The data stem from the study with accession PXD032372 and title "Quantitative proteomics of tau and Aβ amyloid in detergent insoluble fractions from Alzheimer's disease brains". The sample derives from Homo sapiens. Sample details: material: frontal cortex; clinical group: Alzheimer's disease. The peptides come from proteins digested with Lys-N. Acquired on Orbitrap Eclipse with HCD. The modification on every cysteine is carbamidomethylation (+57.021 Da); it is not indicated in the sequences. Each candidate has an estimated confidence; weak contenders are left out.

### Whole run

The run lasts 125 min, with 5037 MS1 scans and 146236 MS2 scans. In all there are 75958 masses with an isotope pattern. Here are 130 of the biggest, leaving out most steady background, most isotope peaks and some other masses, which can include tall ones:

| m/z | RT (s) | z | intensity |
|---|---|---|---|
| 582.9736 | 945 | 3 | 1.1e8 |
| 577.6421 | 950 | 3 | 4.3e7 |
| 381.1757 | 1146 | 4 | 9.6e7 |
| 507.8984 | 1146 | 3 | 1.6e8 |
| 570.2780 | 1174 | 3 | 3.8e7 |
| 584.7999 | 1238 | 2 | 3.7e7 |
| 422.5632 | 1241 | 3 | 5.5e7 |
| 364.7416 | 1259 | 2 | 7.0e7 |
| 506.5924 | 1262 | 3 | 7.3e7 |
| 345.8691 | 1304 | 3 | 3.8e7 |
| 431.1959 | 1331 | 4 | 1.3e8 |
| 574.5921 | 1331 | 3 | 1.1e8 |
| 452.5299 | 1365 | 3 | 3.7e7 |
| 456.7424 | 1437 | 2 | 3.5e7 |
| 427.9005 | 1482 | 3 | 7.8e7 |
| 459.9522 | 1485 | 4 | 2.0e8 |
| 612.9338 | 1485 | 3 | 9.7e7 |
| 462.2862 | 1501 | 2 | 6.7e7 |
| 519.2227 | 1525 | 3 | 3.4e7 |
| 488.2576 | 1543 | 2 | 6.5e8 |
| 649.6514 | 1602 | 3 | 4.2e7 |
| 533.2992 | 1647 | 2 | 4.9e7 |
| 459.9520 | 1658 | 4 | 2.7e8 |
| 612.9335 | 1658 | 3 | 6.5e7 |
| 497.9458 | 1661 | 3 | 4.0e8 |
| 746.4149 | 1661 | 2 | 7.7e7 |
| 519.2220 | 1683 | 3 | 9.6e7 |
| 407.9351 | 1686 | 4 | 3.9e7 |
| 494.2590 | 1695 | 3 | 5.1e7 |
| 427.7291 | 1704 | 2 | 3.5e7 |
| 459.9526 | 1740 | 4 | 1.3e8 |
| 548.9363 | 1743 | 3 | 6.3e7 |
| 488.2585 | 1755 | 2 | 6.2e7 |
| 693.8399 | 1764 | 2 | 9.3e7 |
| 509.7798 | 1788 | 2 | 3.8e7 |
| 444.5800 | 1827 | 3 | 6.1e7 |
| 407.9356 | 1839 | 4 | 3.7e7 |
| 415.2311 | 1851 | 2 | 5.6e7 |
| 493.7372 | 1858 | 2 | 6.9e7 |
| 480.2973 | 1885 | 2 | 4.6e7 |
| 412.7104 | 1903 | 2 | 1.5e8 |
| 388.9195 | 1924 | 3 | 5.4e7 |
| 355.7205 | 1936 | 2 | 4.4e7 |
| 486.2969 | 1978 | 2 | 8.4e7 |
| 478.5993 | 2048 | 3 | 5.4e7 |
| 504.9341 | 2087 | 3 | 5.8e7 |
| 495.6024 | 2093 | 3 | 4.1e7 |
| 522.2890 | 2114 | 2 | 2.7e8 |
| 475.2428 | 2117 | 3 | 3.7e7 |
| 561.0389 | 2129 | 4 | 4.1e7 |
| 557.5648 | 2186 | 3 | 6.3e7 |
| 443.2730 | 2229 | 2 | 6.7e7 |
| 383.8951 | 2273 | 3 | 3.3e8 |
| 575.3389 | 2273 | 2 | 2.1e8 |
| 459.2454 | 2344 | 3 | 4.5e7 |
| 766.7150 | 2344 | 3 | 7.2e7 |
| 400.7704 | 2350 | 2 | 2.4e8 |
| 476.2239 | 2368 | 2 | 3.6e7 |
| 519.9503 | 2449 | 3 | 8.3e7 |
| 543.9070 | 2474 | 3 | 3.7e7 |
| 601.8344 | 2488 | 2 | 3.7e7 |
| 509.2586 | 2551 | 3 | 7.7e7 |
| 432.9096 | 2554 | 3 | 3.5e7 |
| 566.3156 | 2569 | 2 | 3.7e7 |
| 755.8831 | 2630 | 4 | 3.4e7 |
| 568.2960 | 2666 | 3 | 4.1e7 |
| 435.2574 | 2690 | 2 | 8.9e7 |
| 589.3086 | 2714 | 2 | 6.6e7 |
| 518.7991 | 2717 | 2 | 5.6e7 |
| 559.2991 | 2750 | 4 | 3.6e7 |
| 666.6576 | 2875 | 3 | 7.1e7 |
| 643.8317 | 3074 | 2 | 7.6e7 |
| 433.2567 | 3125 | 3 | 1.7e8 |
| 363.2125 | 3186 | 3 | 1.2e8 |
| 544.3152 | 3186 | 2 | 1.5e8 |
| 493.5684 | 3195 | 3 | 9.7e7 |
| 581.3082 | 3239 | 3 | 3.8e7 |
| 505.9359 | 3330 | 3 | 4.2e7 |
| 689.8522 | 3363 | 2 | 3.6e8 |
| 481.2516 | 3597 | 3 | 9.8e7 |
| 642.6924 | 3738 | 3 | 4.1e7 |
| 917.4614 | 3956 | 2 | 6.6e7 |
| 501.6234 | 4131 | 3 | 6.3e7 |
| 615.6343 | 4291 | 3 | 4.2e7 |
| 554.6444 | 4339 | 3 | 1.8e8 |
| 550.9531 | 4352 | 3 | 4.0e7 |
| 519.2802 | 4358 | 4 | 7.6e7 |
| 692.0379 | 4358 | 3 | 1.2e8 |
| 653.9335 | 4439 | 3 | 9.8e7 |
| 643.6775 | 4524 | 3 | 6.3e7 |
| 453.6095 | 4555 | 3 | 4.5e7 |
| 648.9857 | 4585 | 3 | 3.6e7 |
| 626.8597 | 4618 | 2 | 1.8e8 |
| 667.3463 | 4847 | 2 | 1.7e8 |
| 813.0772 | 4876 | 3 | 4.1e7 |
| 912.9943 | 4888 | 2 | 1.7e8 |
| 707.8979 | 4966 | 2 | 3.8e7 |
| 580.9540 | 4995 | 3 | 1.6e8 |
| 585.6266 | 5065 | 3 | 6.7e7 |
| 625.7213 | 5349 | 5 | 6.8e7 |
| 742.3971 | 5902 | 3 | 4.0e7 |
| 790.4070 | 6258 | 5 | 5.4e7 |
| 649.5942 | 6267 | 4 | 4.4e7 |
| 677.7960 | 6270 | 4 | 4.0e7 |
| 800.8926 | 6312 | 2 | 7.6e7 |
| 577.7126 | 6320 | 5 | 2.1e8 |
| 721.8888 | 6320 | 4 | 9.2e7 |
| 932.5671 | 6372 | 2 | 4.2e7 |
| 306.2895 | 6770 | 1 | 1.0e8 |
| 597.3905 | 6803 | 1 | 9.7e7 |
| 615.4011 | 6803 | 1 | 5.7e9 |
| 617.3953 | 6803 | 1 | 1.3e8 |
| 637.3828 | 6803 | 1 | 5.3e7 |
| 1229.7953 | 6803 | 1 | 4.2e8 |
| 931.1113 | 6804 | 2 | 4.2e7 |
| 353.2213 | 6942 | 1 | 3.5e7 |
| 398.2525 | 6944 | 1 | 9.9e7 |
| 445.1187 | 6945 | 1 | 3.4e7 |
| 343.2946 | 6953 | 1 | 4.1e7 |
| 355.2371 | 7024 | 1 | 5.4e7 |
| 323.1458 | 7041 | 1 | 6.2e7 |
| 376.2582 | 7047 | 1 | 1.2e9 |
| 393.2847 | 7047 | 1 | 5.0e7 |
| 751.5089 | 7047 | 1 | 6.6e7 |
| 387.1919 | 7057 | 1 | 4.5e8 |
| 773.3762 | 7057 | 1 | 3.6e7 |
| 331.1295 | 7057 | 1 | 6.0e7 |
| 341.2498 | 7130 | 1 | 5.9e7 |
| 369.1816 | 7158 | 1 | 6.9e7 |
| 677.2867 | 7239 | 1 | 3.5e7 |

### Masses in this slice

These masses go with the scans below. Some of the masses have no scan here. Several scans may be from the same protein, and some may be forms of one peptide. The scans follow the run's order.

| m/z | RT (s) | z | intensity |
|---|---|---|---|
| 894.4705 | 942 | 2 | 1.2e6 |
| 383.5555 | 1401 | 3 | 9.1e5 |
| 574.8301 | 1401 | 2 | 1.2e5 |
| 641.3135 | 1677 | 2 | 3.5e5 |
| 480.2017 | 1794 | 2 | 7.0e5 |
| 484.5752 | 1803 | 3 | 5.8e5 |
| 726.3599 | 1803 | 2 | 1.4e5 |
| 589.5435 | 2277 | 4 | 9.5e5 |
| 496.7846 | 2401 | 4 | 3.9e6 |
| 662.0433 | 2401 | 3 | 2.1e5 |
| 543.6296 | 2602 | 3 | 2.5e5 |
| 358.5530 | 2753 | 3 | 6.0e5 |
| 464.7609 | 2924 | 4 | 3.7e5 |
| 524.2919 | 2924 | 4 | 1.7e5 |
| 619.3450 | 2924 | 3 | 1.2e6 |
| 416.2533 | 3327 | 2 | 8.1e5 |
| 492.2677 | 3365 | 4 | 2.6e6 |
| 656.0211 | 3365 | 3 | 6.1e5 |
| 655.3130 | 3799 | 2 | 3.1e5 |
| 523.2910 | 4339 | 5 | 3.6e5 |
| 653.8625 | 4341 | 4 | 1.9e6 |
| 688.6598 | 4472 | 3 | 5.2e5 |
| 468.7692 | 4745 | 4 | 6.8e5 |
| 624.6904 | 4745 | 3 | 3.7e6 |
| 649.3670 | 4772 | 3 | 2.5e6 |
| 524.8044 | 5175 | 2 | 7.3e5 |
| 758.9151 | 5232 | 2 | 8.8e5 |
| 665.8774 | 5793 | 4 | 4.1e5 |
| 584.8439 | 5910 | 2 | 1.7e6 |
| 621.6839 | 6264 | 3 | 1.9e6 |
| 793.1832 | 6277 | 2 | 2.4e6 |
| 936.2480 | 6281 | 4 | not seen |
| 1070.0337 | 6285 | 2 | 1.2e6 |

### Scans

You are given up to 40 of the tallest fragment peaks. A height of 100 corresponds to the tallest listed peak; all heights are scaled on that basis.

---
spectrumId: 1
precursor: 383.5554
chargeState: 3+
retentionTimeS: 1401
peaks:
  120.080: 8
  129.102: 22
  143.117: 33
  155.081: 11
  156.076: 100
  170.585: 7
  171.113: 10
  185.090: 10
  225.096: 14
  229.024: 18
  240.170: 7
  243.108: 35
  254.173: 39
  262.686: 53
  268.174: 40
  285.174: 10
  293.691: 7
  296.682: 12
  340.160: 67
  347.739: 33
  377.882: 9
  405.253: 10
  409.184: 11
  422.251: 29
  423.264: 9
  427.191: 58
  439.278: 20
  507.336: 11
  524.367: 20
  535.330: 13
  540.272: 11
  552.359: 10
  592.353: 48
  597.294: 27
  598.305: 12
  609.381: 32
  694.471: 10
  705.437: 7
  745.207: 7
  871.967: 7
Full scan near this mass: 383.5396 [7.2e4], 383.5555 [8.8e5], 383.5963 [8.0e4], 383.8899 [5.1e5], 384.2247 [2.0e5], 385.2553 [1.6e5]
Ion assignments:
143.12,internal-GI-CO
155.08,internal-PG
156.08,y1
170.59,y3(2+)
171.11,internal-GI
185.09,internal-SP
225.10,y2-H2O
243.11,y2
268.17,b2-NH3
296.68,b6-NH3(2+)
340.16,y3
377.88,p-NH3(3+)
405.25,b8(2+)
409.18,y4-H2O
422.25,b4-NH3
427.19,y4
439.28,b4
524.37,a5
535.33,b5-NH3
540.27,y5
552.36,b5
592.35,b6-NH3
597.29,y6
609.38,b6
705.44,b7-NH3
Leading candidate: KRPGIGLSPSH
Confidence: 99%

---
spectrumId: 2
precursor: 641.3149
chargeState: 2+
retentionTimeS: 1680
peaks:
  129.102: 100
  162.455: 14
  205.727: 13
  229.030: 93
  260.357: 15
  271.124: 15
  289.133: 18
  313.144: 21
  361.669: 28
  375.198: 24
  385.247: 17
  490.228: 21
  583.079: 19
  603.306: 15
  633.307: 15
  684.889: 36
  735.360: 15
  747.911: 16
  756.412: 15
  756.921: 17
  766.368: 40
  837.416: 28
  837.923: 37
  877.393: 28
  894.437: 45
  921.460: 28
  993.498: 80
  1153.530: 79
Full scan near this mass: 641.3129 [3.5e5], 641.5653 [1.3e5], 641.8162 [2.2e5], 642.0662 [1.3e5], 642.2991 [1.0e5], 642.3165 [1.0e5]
Ion assignments:
271.12,b2-H2O
289.13,b2
375.20,y3
490.23,y4
603.31,y5
766.37,y6
877.39,y7-NH3
894.44,y7
993.50,y8
1153.53,y9
Leading candidate: KCVQYLDRAE
Confidence: 99%

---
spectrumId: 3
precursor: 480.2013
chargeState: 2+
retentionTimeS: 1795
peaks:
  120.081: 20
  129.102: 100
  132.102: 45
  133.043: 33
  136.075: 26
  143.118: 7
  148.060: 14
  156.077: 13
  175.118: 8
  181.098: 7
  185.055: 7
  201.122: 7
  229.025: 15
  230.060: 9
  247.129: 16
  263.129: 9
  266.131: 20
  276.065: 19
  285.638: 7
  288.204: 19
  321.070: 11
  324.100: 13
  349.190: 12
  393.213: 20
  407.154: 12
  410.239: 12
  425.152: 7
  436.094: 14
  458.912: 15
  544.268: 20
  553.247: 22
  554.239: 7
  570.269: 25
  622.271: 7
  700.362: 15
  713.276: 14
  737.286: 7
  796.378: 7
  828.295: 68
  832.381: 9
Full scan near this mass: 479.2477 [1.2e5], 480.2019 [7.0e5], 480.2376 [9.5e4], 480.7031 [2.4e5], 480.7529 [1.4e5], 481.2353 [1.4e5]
Ion assignments:
132.10,y1
133.04,imm(C(cam))
136.08,imm(Y)
247.13,y2
393.21,b3
407.15,y3
436.09,internal-CCD
553.25,b4
713.28,b5
828.30,b6
Leading candidate: KTYCCDL
Confidence: 99%

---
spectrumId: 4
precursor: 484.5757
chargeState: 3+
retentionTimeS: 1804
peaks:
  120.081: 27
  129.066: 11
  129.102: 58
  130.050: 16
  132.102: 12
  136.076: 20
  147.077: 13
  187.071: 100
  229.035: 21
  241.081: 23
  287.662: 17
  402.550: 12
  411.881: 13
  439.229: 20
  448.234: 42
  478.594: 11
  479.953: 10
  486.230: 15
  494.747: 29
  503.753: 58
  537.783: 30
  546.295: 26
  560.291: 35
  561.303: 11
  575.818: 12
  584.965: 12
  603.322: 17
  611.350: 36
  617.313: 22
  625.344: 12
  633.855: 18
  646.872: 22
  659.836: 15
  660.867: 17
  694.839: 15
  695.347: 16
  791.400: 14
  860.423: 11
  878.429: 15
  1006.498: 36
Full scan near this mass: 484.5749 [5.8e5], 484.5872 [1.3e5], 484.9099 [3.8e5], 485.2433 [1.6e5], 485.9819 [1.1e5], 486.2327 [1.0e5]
Ion assignments:
120.08,imm(F)
187.07,y2-H2O
494.75,b8-H2O(2+)
503.75,b8(2+)
560.29,b9(2+)
561.30,b4
791.40,b6
860.42,b7-H2O
878.43,b7
1006.50,b8
Leading candidate: KREFTESQLQEG
Confidence: 90%

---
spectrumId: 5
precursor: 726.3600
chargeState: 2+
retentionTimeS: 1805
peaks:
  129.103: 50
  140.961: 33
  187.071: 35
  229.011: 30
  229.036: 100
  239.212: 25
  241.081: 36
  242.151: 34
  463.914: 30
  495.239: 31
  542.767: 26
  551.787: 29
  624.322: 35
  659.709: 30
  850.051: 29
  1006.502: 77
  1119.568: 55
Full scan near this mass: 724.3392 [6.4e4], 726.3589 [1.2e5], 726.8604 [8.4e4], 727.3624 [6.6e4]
Ion assignments:
187.07,y2-H2O
495.24,b8-NH3(2+)
551.79,b9-NH3(2+)
624.32,b10(2+)
1006.50,b8
1119.57,b9
Leading candidate: KREFTESQLQEG
Confidence: 90%

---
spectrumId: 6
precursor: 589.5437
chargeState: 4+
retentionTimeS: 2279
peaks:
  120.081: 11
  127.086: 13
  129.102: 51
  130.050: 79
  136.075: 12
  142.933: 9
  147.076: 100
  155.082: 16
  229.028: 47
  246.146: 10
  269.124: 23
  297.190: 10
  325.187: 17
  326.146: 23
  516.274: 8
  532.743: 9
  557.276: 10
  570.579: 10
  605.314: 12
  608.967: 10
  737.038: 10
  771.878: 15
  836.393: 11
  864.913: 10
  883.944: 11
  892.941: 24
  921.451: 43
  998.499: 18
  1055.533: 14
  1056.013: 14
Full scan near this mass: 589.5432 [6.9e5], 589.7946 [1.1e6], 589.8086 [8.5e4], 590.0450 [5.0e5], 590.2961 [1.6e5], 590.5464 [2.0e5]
Ion assignments:
127.09,internal-GP-CO
130.05,y1-NH3
136.08,imm(Y)
147.08,y1
155.08,internal-GP
246.15,y2
269.12,internal-PGN
325.19,internal-LGPG
326.15,internal-GPGN
737.04,b20(3+)
771.88,b13(2+)
836.39,b14(2+)
883.94,b15-H2O(2+)
892.94,b15(2+)
921.45,b16(2+)
998.50,b18(2+)
1055.53,b19(2+)
Leading candidate: KVLQHYQESDKGEELGPGNVQ
Confidence: 90%

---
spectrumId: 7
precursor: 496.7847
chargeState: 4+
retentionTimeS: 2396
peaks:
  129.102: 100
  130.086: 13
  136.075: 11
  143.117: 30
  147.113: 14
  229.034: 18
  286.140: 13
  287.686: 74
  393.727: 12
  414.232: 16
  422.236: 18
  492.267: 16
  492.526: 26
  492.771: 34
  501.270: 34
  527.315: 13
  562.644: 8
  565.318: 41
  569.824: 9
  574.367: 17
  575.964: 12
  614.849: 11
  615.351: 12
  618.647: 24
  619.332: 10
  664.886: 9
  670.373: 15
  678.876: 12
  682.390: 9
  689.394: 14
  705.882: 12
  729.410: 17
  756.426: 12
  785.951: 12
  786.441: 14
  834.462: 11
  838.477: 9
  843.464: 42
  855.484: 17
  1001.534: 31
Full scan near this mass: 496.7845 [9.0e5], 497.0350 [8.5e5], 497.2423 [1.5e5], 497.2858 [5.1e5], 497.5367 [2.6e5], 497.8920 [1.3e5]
Ion assignments:
129.10,y1-H2O
130.09,y1-NH3
147.11,y1
286.14,internal-GID
287.69,y5(2+)
393.73,y7(2+)
414.23,b4
422.24,y8(2+)
492.27,y10-H2O(2+)
492.53,p-NH3(4+)
501.27,y10(2+)
527.32,b5
562.64,y16(3+)
565.32,y11(2+)
574.37,y5
614.85,y12(2+)
615.35,y12(2+) 13C
670.37,y13-NH3(2+)
678.88,y13(2+)
689.39,y6
705.88,b14(2+)
729.41,y14(2+)
756.43,b7
785.95,y15(2+)
786.44,y7
834.46,y16-H2O(2+)
838.48,b8-NH3
843.46,y8
855.48,b8
1001.53,y10
Leading candidate: KGIDLTQVKGTGPDGRITK
Confidence: 99%

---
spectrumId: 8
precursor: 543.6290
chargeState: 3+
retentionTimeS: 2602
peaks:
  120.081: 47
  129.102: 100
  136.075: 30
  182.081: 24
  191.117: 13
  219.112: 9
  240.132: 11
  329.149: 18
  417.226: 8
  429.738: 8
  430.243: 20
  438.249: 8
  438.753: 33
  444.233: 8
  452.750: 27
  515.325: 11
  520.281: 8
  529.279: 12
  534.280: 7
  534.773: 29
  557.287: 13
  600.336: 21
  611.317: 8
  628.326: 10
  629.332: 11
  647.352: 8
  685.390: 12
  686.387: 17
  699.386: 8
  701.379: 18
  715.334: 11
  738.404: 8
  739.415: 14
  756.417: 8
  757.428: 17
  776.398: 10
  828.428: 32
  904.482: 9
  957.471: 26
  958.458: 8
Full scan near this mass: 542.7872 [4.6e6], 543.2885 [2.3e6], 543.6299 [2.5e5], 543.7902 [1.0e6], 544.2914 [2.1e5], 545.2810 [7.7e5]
Ion assignments:
129.10,y1-H2O
529.28,b5
600.34,y5
701.38,y6
715.33,b7
828.43,b8
Leading candidate: KPVGM[+15.9949]ADLVTPEQVK as its M+1 isotope
Confidence: 90%

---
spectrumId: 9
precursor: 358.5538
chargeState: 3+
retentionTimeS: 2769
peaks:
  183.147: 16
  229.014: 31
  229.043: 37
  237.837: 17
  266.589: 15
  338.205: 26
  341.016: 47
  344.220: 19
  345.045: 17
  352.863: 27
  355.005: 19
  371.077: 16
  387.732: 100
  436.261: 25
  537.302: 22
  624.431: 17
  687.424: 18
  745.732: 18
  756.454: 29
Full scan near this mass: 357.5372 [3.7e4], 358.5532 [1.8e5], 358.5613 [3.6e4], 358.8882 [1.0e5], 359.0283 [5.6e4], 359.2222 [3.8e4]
Ion assignments:
344.22,b6(2+)
387.73,b7(2+)
436.26,b8(2+)
687.42,b6
756.45,b7-H2O
Leading candidate: KGRVFVSPLA
Confidence: 90%

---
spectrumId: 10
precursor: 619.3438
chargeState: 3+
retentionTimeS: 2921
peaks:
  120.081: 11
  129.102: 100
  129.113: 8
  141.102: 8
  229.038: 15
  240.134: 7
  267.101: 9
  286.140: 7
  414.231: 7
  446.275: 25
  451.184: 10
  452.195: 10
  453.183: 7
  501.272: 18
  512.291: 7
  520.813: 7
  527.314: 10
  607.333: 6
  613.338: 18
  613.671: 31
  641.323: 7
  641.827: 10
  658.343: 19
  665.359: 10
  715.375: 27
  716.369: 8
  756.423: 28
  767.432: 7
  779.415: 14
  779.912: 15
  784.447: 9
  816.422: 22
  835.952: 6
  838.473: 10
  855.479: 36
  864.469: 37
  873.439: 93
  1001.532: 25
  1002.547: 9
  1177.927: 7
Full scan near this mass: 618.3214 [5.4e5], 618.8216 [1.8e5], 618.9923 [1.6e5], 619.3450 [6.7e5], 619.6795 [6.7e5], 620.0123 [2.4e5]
Relative to scan 7, this peptide measures about 128.10 Da lighter. The peaks in common include that scan's b4, b5, b7 and b8. Moved by the same mass, divided by the ion's charge: scan 7's y5 to 446.28 (y4 here), y7 to 658.34 (y6 here), y8 to 715.38 (y7 here), y10 to 873.44 (y9 here), y11(2+) to 501.27 (y10(2+) here).
Ion assignments:
129.11,imm(R)
141.10,b3-H2O(2+)
286.14,internal-GID
414.23,b4
446.28,y4
501.27,y10(2+)
512.29,b10-NH3(2+)
520.81,b10(2+)
527.31,b5
613.34,p-H2O(3+)
613.67,p-NH3(3+)
641.32,y6-NH3
658.34,y6
665.36,y13(2+)
715.38,y7
756.42,b7
779.42,y15(2+)
779.91,y15(2+) 13C
816.42,y8
835.95,y16(2+)
838.47,b8-NH3
855.48,b8
864.47,y17(2+)
873.44,y9
1001.53,y10
Leading candidate: KGIDLTQVKGTGPDGRIT
Confidence: 99%

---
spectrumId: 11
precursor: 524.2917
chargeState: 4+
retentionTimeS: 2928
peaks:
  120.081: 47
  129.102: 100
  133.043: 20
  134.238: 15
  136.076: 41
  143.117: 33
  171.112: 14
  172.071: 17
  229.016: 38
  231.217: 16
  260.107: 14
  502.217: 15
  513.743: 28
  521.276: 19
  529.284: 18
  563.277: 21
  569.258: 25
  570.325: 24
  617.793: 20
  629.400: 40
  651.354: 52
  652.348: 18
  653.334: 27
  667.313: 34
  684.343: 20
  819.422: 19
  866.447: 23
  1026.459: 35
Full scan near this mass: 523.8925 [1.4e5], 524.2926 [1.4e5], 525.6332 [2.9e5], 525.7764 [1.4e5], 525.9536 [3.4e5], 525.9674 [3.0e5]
Ion assignments:
129.10,b2(2+)
133.04,imm(C(cam))
171.11,b3-NH3(2+)
513.74,y8(2+)
563.28,y9(2+)
629.40,b6
651.35,y5
866.45,y7
Leading candidate: KKTTGLVGLAVCNTPHERL
Confidence: 90%

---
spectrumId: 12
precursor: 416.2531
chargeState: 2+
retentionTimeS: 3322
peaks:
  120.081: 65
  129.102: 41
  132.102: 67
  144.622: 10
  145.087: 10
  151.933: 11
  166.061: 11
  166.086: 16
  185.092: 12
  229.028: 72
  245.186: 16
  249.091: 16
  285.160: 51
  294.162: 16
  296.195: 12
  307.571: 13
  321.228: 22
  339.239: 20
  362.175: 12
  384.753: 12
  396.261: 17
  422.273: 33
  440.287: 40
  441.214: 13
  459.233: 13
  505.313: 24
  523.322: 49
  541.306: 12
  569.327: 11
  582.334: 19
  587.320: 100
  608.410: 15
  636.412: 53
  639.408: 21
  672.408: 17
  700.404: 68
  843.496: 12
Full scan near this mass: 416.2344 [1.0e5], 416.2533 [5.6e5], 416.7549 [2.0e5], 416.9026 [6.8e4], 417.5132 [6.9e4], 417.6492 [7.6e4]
Ion assignments:
132.10,y1
245.19,y2
249.09,internal-TM[+15.9949]
285.16,b5-H2O(2+)
294.16,b5(2+)
321.23,b3-H2O
339.24,b3
362.18,internal-ITM[+15.9949]
422.27,b4-H2O
440.29,b4
523.32,b5-CH4SO
587.32,b5
639.41,y6-CH4SO
672.41,a6
700.40,b6
Leading candidate: KPITM[+15.9949]LL
Confidence: 80%

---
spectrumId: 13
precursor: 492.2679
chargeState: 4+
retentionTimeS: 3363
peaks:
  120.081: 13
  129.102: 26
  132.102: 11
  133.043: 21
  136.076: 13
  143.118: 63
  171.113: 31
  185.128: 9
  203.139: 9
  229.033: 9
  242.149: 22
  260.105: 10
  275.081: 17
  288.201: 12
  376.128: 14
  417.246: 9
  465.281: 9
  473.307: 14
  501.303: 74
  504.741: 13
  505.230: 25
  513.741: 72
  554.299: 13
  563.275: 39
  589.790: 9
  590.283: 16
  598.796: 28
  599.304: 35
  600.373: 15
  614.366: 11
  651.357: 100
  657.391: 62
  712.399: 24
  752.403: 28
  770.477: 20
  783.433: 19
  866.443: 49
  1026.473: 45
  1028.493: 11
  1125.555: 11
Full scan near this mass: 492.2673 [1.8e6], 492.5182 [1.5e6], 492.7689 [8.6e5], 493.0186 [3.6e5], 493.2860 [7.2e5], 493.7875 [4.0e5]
Against scan 11, the neutral mass is about 128.10 Da lighter. The peaks in common include scan 11's y5, y7, y8(2+) and y9(2+). Moved by the same mass: that scan's b6 to 501.30 (b5 here).
Ion assignments:
132.10,y1
133.04,imm(C(cam))
143.12,internal-GL-CO
171.11,internal-GL
185.13,internal-LA
242.15,b5-H2O(2+)
260.11,internal-VC
275.08,internal-CN
288.20,y2
376.13,internal-CNT
417.25,y3
473.31,a5
501.30,b5
504.74,y8-H2O(2+)
505.23,y8-NH3(2+)
513.74,y8(2+)
554.30,y4
563.28,y9(2+)
589.79,y10-H2O(2+)
590.28,y10-NH3(2+)
598.80,y10(2+)
599.30,y10(2+) 13C
600.37,b6
651.36,y5
657.39,b7
752.40,y6
770.48,b8
866.44,y7
1026.47,y8
1125.56,y9
Leading candidate: KTTGLVGLAVCNTPHERL
Confidence: 99%

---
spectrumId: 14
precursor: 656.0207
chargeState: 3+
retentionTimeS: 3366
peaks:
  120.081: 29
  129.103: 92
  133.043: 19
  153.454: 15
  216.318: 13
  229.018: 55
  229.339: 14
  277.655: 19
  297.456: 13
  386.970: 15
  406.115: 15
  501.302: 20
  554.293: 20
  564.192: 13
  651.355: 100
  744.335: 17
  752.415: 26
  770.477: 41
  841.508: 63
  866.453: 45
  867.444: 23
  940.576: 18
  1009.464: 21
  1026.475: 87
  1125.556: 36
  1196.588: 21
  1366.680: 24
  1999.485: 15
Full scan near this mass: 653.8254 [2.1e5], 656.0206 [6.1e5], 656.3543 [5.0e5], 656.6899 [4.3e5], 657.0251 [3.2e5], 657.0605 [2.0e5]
Same neutral mass as scan 13, in a different charge state and at about the same time. Recurring here: scan 13's b5, b8, y5, y6, y7, y8 and y9.
Ion assignments:
133.04,imm(C(cam))
277.66,y4(2+)
501.30,b5
651.36,y5
752.42,y6
770.48,b8
841.51,b9
866.45,y7
940.58,b10
1009.46,y8-NH3
1026.48,y8
1125.56,y9
1196.59,y10
1366.68,y12
Leading candidate: KTTGLVGLAVCNTPHERL
Confidence: 99%

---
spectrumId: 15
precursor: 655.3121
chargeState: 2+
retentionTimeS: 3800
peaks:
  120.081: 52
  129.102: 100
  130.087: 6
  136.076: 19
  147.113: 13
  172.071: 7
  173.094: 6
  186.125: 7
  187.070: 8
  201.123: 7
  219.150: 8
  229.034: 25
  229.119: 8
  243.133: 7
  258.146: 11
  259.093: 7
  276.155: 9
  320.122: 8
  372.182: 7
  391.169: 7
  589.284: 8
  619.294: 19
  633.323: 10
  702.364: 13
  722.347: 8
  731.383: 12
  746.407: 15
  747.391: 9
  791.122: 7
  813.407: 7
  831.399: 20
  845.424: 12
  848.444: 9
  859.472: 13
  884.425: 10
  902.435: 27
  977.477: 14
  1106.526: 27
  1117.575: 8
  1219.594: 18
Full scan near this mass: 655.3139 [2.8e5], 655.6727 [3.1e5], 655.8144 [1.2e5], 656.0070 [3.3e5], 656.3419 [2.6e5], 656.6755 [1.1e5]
Ion assignments:
120.08,imm(F)
187.07,y2-NH3
589.28,b5
702.36,b6
831.40,b7
884.43,b8-H2O
902.44,b8
1106.53,b10
Leading candidate: KSNCVLEAFGNA
Confidence: 90%

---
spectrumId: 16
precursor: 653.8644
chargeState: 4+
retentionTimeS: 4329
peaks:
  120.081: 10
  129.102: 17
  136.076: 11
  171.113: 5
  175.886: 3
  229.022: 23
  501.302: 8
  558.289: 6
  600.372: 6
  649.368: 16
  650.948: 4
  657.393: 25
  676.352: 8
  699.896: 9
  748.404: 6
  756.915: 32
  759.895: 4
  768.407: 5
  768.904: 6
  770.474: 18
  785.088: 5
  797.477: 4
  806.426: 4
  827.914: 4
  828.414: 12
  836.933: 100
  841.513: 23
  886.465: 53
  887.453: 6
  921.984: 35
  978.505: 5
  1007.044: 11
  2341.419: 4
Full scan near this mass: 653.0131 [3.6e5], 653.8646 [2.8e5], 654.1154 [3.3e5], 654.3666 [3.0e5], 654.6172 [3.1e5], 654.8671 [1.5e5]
Against scan 13, the neutral mass is about 646.39 Da heavier. Recurring here: that scan's b5, b6, b7 and b8. Shifted by that mass, divided by the ion's charge: scan 13's y8(2+) to 836.93 (y13(2+) here), y9(2+) to 886.47 (y14(2+) here), y10(2+) to 921.98 (y15(2+) here).
Ion assignments:
136.08,imm(Y)
171.11,internal-GL
501.30,b5
558.29,y13(3+)
600.37,b6
649.37,y10(2+)
657.39,b7
699.90,y11(2+)
748.40,y12-NH3(2+)
756.92,y12(2+)
770.47,b8
828.41,y13-NH3(2+)
836.93,y13(2+)
841.51,b9
886.47,y14(2+)
921.98,y15(2+)
1007.04,y17(2+)
Leading candidate: KTTGLVGLAVCNTPHERLRILYT
Confidence: 90%

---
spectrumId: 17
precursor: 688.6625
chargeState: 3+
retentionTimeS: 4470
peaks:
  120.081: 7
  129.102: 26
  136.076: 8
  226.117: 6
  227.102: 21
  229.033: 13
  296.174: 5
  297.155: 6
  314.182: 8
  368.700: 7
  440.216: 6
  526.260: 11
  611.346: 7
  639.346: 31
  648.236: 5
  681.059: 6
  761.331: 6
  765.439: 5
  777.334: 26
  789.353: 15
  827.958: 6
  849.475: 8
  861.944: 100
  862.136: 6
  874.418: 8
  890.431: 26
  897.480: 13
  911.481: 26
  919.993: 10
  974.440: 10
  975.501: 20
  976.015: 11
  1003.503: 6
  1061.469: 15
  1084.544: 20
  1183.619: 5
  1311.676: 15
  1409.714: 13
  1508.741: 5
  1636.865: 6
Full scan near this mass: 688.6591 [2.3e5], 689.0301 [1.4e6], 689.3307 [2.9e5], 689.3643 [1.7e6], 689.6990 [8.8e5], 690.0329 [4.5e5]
Ion assignments:
120.08,imm(F)
777.33,b7
789.35,y7
890.43,b8
974.44,y9
1003.50,b9
1061.47,y10
Leading candidate: KAADFEDLLSGQGFN[+0.9840]AHKD
Confidence: 70%

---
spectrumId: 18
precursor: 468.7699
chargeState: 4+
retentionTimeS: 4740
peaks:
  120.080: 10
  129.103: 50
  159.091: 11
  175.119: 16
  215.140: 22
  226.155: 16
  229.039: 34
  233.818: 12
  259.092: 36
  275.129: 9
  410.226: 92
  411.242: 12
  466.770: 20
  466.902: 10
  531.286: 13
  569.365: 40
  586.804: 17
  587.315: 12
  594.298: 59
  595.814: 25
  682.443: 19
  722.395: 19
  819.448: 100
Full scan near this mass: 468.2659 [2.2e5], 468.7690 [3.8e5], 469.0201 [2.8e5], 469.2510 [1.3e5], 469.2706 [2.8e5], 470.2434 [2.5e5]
Ion assignments:
175.12,y1
226.16,internal-PK
259.09,internal-EE
410.23,y7(2+)
466.77,y8(2+)
531.29,y9(2+)
569.37,b5
586.80,y10-H2O(2+)
594.30,y5
595.81,y10(2+)
682.44,b6
722.40,y6
819.45,y7
Leading candidate: KILDVLEEIPKNAAYR
Confidence: 99%

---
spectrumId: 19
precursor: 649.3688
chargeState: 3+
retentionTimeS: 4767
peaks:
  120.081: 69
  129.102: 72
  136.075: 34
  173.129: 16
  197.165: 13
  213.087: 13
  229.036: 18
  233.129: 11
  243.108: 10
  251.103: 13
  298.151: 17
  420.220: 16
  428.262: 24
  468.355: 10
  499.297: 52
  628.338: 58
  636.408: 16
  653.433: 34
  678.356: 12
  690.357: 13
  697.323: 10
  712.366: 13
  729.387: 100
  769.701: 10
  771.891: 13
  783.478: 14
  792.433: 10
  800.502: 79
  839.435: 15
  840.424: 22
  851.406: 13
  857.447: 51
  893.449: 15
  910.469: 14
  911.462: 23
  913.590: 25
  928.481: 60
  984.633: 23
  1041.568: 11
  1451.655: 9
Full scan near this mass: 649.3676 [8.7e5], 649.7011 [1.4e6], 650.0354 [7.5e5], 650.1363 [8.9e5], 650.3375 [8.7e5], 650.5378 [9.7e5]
Ion assignments:
120.08,imm(F)
783.48,y6-NH3
800.50,y6
984.63,y8
Leading candidate: KAQMFAERLAKRNRRA
Confidence: 60%
Alternative assignments: KLSGSKAKTWMVGTKLPN (10%)
More than one peptide fits the precursor and some of the fragments.

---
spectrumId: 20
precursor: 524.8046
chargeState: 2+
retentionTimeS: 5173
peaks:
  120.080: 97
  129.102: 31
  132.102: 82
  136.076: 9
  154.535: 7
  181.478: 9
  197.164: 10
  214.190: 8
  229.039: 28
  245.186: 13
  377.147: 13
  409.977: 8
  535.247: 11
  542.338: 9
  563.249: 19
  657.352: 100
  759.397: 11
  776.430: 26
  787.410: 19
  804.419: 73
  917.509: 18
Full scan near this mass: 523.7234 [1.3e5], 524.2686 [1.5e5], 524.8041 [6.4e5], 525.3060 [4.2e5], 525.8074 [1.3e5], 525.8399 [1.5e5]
Ion assignments:
120.08,imm(F)
132.10,y1
214.19,a2
245.19,y2
377.15,internal-NDF
542.34,b5
657.35,b6
776.43,a7
787.41,b7-NH3
804.42,b7
917.51,b8
Leading candidate: KISVNDFII
Confidence: 99%

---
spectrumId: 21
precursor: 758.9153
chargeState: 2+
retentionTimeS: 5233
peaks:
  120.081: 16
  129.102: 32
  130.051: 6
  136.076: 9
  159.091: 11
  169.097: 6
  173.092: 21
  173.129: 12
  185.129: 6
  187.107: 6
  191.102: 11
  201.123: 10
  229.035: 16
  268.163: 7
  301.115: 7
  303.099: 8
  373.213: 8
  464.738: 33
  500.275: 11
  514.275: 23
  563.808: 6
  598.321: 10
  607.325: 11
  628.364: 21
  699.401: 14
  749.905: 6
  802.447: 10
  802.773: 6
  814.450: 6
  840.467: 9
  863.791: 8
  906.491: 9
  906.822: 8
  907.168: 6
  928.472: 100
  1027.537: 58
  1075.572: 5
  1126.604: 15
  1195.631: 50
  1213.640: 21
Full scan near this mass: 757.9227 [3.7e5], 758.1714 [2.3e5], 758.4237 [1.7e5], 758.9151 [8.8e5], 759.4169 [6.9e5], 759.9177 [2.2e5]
Ion assignments:
169.10,b2-NH3
173.09,y2-H2O
173.13,internal-SL-CO
185.13,internal-IA
187.11,internal-VS
191.10,y2
201.12,internal-SL
268.16,b3-NH3
301.12,internal-AND
373.21,y4-H2O
464.74,b9(2+)
514.28,b10(2+)
563.81,b11(2+)
598.32,b12-H2O(2+)
607.33,b12(2+)
628.36,b6
699.40,b7
749.91,p-H2O(2+)
928.47,b9
1027.54,b10
1126.60,b11
1195.63,b12-H2O
1213.64,b12
Leading candidate: KGVETIANDVVSLAT
Confidence: 99%

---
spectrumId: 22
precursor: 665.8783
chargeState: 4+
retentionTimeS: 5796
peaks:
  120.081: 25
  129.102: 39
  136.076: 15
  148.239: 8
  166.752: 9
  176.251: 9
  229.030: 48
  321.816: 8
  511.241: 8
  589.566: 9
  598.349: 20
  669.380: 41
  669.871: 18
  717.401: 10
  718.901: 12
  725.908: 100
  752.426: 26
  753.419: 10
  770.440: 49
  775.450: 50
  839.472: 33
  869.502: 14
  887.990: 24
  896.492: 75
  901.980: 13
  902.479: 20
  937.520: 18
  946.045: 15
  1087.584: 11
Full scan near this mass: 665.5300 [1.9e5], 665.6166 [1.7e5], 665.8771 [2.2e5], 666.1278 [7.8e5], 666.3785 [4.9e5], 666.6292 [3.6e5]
Ion assignments:
120.08,imm(F)
136.08,imm(Y)
598.35,b6
669.38,b7
717.40,y13-NH3(2+)
725.91,y13(2+)
752.43,b8-H2O
753.42,b8-NH3
770.44,b8
775.45,y14(2+)
839.47,y15(2+)
869.50,b9
887.99,y16-NH3(2+)
896.49,y16(2+)
937.52,y17-NH3(2+)
946.05,y17(2+)
Leading candidate: KLAAVDATVNQVLASRYGIRGFPTI
Confidence: 90%

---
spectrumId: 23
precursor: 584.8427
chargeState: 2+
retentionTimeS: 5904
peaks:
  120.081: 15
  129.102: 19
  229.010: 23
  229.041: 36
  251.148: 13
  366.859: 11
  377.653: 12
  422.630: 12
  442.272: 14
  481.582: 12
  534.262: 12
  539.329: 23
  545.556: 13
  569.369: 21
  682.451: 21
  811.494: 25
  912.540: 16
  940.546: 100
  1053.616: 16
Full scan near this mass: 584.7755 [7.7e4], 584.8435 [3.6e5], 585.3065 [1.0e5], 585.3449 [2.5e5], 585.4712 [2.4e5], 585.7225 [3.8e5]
Ion assignments:
569.37,b5
682.45,b6
811.49,b7
912.54,a8
940.55,b8
1053.62,b9
Leading candidate: KILDVLEEIP
Confidence: 99%

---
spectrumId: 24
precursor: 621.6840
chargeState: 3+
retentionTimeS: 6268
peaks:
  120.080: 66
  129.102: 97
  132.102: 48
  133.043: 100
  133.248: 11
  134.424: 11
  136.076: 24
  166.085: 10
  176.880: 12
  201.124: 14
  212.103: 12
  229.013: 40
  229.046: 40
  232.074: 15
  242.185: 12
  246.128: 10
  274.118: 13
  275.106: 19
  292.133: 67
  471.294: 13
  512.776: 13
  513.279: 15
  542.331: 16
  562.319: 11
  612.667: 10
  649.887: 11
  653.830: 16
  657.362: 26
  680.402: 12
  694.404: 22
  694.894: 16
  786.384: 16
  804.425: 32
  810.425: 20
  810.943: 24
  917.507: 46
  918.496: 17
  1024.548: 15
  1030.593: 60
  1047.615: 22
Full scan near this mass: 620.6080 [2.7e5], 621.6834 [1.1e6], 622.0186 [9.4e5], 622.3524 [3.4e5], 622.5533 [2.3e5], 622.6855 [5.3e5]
Compared with scan 20, the neutral mass is about 814.44 Da heavier. The peaks in common include scan 20's b5, b6, b7, b8 and y1.
Ion assignments:
120.08,imm(F)
132.10,y1
133.04,imm(C(cam))
242.19,b2
292.13,y2
542.33,b5
657.36,b6
694.40,b13(2+)
804.43,b7
917.51,b8
1030.59,b9
Leading candidate: KISVNDFIIKASALACL
Confidence: 99%

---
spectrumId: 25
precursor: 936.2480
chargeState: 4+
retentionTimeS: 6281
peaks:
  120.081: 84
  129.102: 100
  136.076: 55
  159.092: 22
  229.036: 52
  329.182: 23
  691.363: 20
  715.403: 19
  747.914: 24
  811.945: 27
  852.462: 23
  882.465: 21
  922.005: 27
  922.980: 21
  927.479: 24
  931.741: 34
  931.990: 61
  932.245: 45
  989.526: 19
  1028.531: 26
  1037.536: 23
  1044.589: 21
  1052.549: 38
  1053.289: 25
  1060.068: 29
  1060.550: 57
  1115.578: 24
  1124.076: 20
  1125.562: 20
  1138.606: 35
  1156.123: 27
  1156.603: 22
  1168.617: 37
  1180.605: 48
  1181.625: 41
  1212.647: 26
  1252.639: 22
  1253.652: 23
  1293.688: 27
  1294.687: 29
Ion assignments:
329.18,b3
691.36,b12(2+)
715.40,y6
747.91,b13(2+)
811.95,b14(2+)
852.46,y7
882.47,y15(2+)
931.74,p-NH3(4+)
931.99,p-NH3(4+) 13C
932.25,p-NH3(4+) 13C2
989.53,b18(2+)
1052.55,y9
1060.07,y19(2+)
1115.58,y20-NH3(2+)
1124.08,y20(2+)
1180.61,y10
1253.65,b11
1293.69,y11
1294.69,y11 13C
Leading candidate: KAEPDVKKLEDQLQGGQLEEVILQAEHELNLAR as its M+1 isotope
Confidence: 75%
Alternative assignments: KAEPDVKKLEDQLQGGQ[+0.9840]LEEVILQAEHELNLAR (15%)
The extra dalton could be deamidation or an isotope peak.

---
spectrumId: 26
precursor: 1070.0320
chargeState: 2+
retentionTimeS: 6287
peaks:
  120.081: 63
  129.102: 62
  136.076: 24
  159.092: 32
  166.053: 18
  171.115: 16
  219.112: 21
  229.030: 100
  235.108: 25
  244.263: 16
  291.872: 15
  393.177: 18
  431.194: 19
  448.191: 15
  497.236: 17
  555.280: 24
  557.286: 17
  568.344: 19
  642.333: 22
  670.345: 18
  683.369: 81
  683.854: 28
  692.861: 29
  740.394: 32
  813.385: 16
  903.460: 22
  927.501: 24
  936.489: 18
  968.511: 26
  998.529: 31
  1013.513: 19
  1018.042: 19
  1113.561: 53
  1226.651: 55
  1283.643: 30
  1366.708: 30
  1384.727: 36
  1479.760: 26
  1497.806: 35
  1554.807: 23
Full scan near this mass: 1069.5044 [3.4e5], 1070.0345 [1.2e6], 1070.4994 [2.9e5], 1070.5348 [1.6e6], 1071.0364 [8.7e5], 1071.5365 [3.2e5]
Ion assignments:
120.08,imm(F)
171.12,internal-LG
219.11,internal-FA
235.11,internal-SF
393.18,y4-H2O
431.19,internal-DPFA
555.28,internal-PQTLD
557.29,b10(2+)
568.34,b5
642.33,b12(2+)
683.37,b6
683.85,b13-H2O(2+)
692.86,b13(2+)
740.39,b14-H2O(2+)
927.50,b8
998.53,b9
1113.56,b10
1226.65,b11
1283.64,b12
1366.71,b13-H2O
1384.73,b13
1479.76,b14-H2O
1497.81,b14
1554.81,b15
Leading candidate: KPQTLDPFADLGTLGSSSFAS
Confidence: 99%

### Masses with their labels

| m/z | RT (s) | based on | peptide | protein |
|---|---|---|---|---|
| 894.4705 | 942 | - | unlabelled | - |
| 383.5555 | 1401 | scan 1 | KRPGIGLSPSH | DNAJC6 |
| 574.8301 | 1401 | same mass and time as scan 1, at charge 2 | KRPGIGLSPSH | DNAJC6 |
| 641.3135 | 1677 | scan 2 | KCVQYLDRAE | VPS4A |
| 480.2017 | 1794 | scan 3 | KTYCCDL | MTCH2 |
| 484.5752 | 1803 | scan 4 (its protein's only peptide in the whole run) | KREFTESQLQEG | TAGLN (rests on one peptide) |
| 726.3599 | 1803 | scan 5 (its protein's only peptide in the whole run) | KREFTESQLQEG | TAGLN (rests on one peptide) |
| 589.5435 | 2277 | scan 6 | KVLQHYQESDKGEELGPGNVQ | MTCH2 |
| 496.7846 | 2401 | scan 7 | KGIDLTQVKGTGPDGRITK | DLAT |
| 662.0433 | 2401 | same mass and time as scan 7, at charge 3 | KGIDLTQVKGTGPDGRITK | DLAT |
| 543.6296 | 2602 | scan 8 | KPVGM[+15.9949]ADLVTPEQVK as its M+1 isotope | DNAJC6 |
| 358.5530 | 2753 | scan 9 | KGRVFVSPLA | DLAT |
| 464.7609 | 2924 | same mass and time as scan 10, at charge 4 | KGIDLTQVKGTGPDGRIT | DLAT |
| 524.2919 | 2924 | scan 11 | KKTTGLVGLAVCNTPHERL | NDUFA5 |
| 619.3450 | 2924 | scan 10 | KGIDLTQVKGTGPDGRIT | DLAT |
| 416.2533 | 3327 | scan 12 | KPITM[+15.9949]LL (uncertain) | DLAT, if the peptide is right |
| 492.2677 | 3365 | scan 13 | KTTGLVGLAVCNTPHERL | NDUFA5 |
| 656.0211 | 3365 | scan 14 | KTTGLVGLAVCNTPHERL | NDUFA5 |
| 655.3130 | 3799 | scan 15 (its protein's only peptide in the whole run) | KSNCVLEAFGNA | MYO1D (rests on one peptide) |
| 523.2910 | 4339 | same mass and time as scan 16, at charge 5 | KTTGLVGLAVCNTPHERLRILYT | NDUFA5 |
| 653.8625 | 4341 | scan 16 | KTTGLVGLAVCNTPHERLRILYT | NDUFA5 |
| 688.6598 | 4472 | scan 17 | KAADFEDLLSGQGFN[+0.9840]AHKD (uncertain) | DNAJC6, if the peptide is right |
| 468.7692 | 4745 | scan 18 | KILDVLEEIPKNAAYR | NDUFA5 |
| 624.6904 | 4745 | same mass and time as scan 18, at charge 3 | KILDVLEEIPKNAAYR | NDUFA5 |
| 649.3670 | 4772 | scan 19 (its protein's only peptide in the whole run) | KAQMFAERLAKRNRRA (uncertain) | DDX27, if the peptide is right (rests on one peptide) |
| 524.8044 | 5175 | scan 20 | KISVNDFII | DLAT |
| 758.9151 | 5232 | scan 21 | KGVETIANDVVSLAT | DLAT |
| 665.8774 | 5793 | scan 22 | KLAAVDATVNQVLASRYGIRGFPTI | PDIA6 |
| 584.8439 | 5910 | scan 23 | KILDVLEEIP | NDUFA5 |
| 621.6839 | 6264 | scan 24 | KISVNDFIIKASALACL | DLAT |
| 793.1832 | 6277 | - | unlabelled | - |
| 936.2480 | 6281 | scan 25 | KAEPDVKKLEDQLQGGQLEEVILQAEHELNLAR as its M+1 isotope (uncertain) | NDUFA5 |
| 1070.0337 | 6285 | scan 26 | KPQTLDPFADLGTLGSSSFAS | DNAJC6 |

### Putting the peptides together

- Scans 1, 8 and 26: 3 peptides of Auxilin (DNAJC6, O75061). These scans cover residues 198-208, 672-692 and 852-866 of its 913 residues. Scan 17 may belong here too.
- Scans 3 and 6: 2 peptides of Mitochondrial carrier homolog 2 (MTCH2, Q9Y6C9). These scans cover residues 90-110 and 293-299 of its 303 residues.
- Scans 7, 9, 10, 20, 21 and 24: 6 peptides of Dihydrolipoyllysine-residue acetyltransferase component of pyruvate dehydrogenase complex, mitochondrial (DLAT, P10515). These scans cover residues 352-361, 368-386, 473-489 and 532-546 of its 647 residues. Scan 12 may belong here too.
- Scans 11, 13, 14, 16, 18, 23 and 25: 6 peptides of NADH dehydrogenase [ubiquinone] 1 alpha subcomplex subunit 5 (NDUFA5, Q16718). These scans cover residues 6-45 and 60-92 of its 116 residues.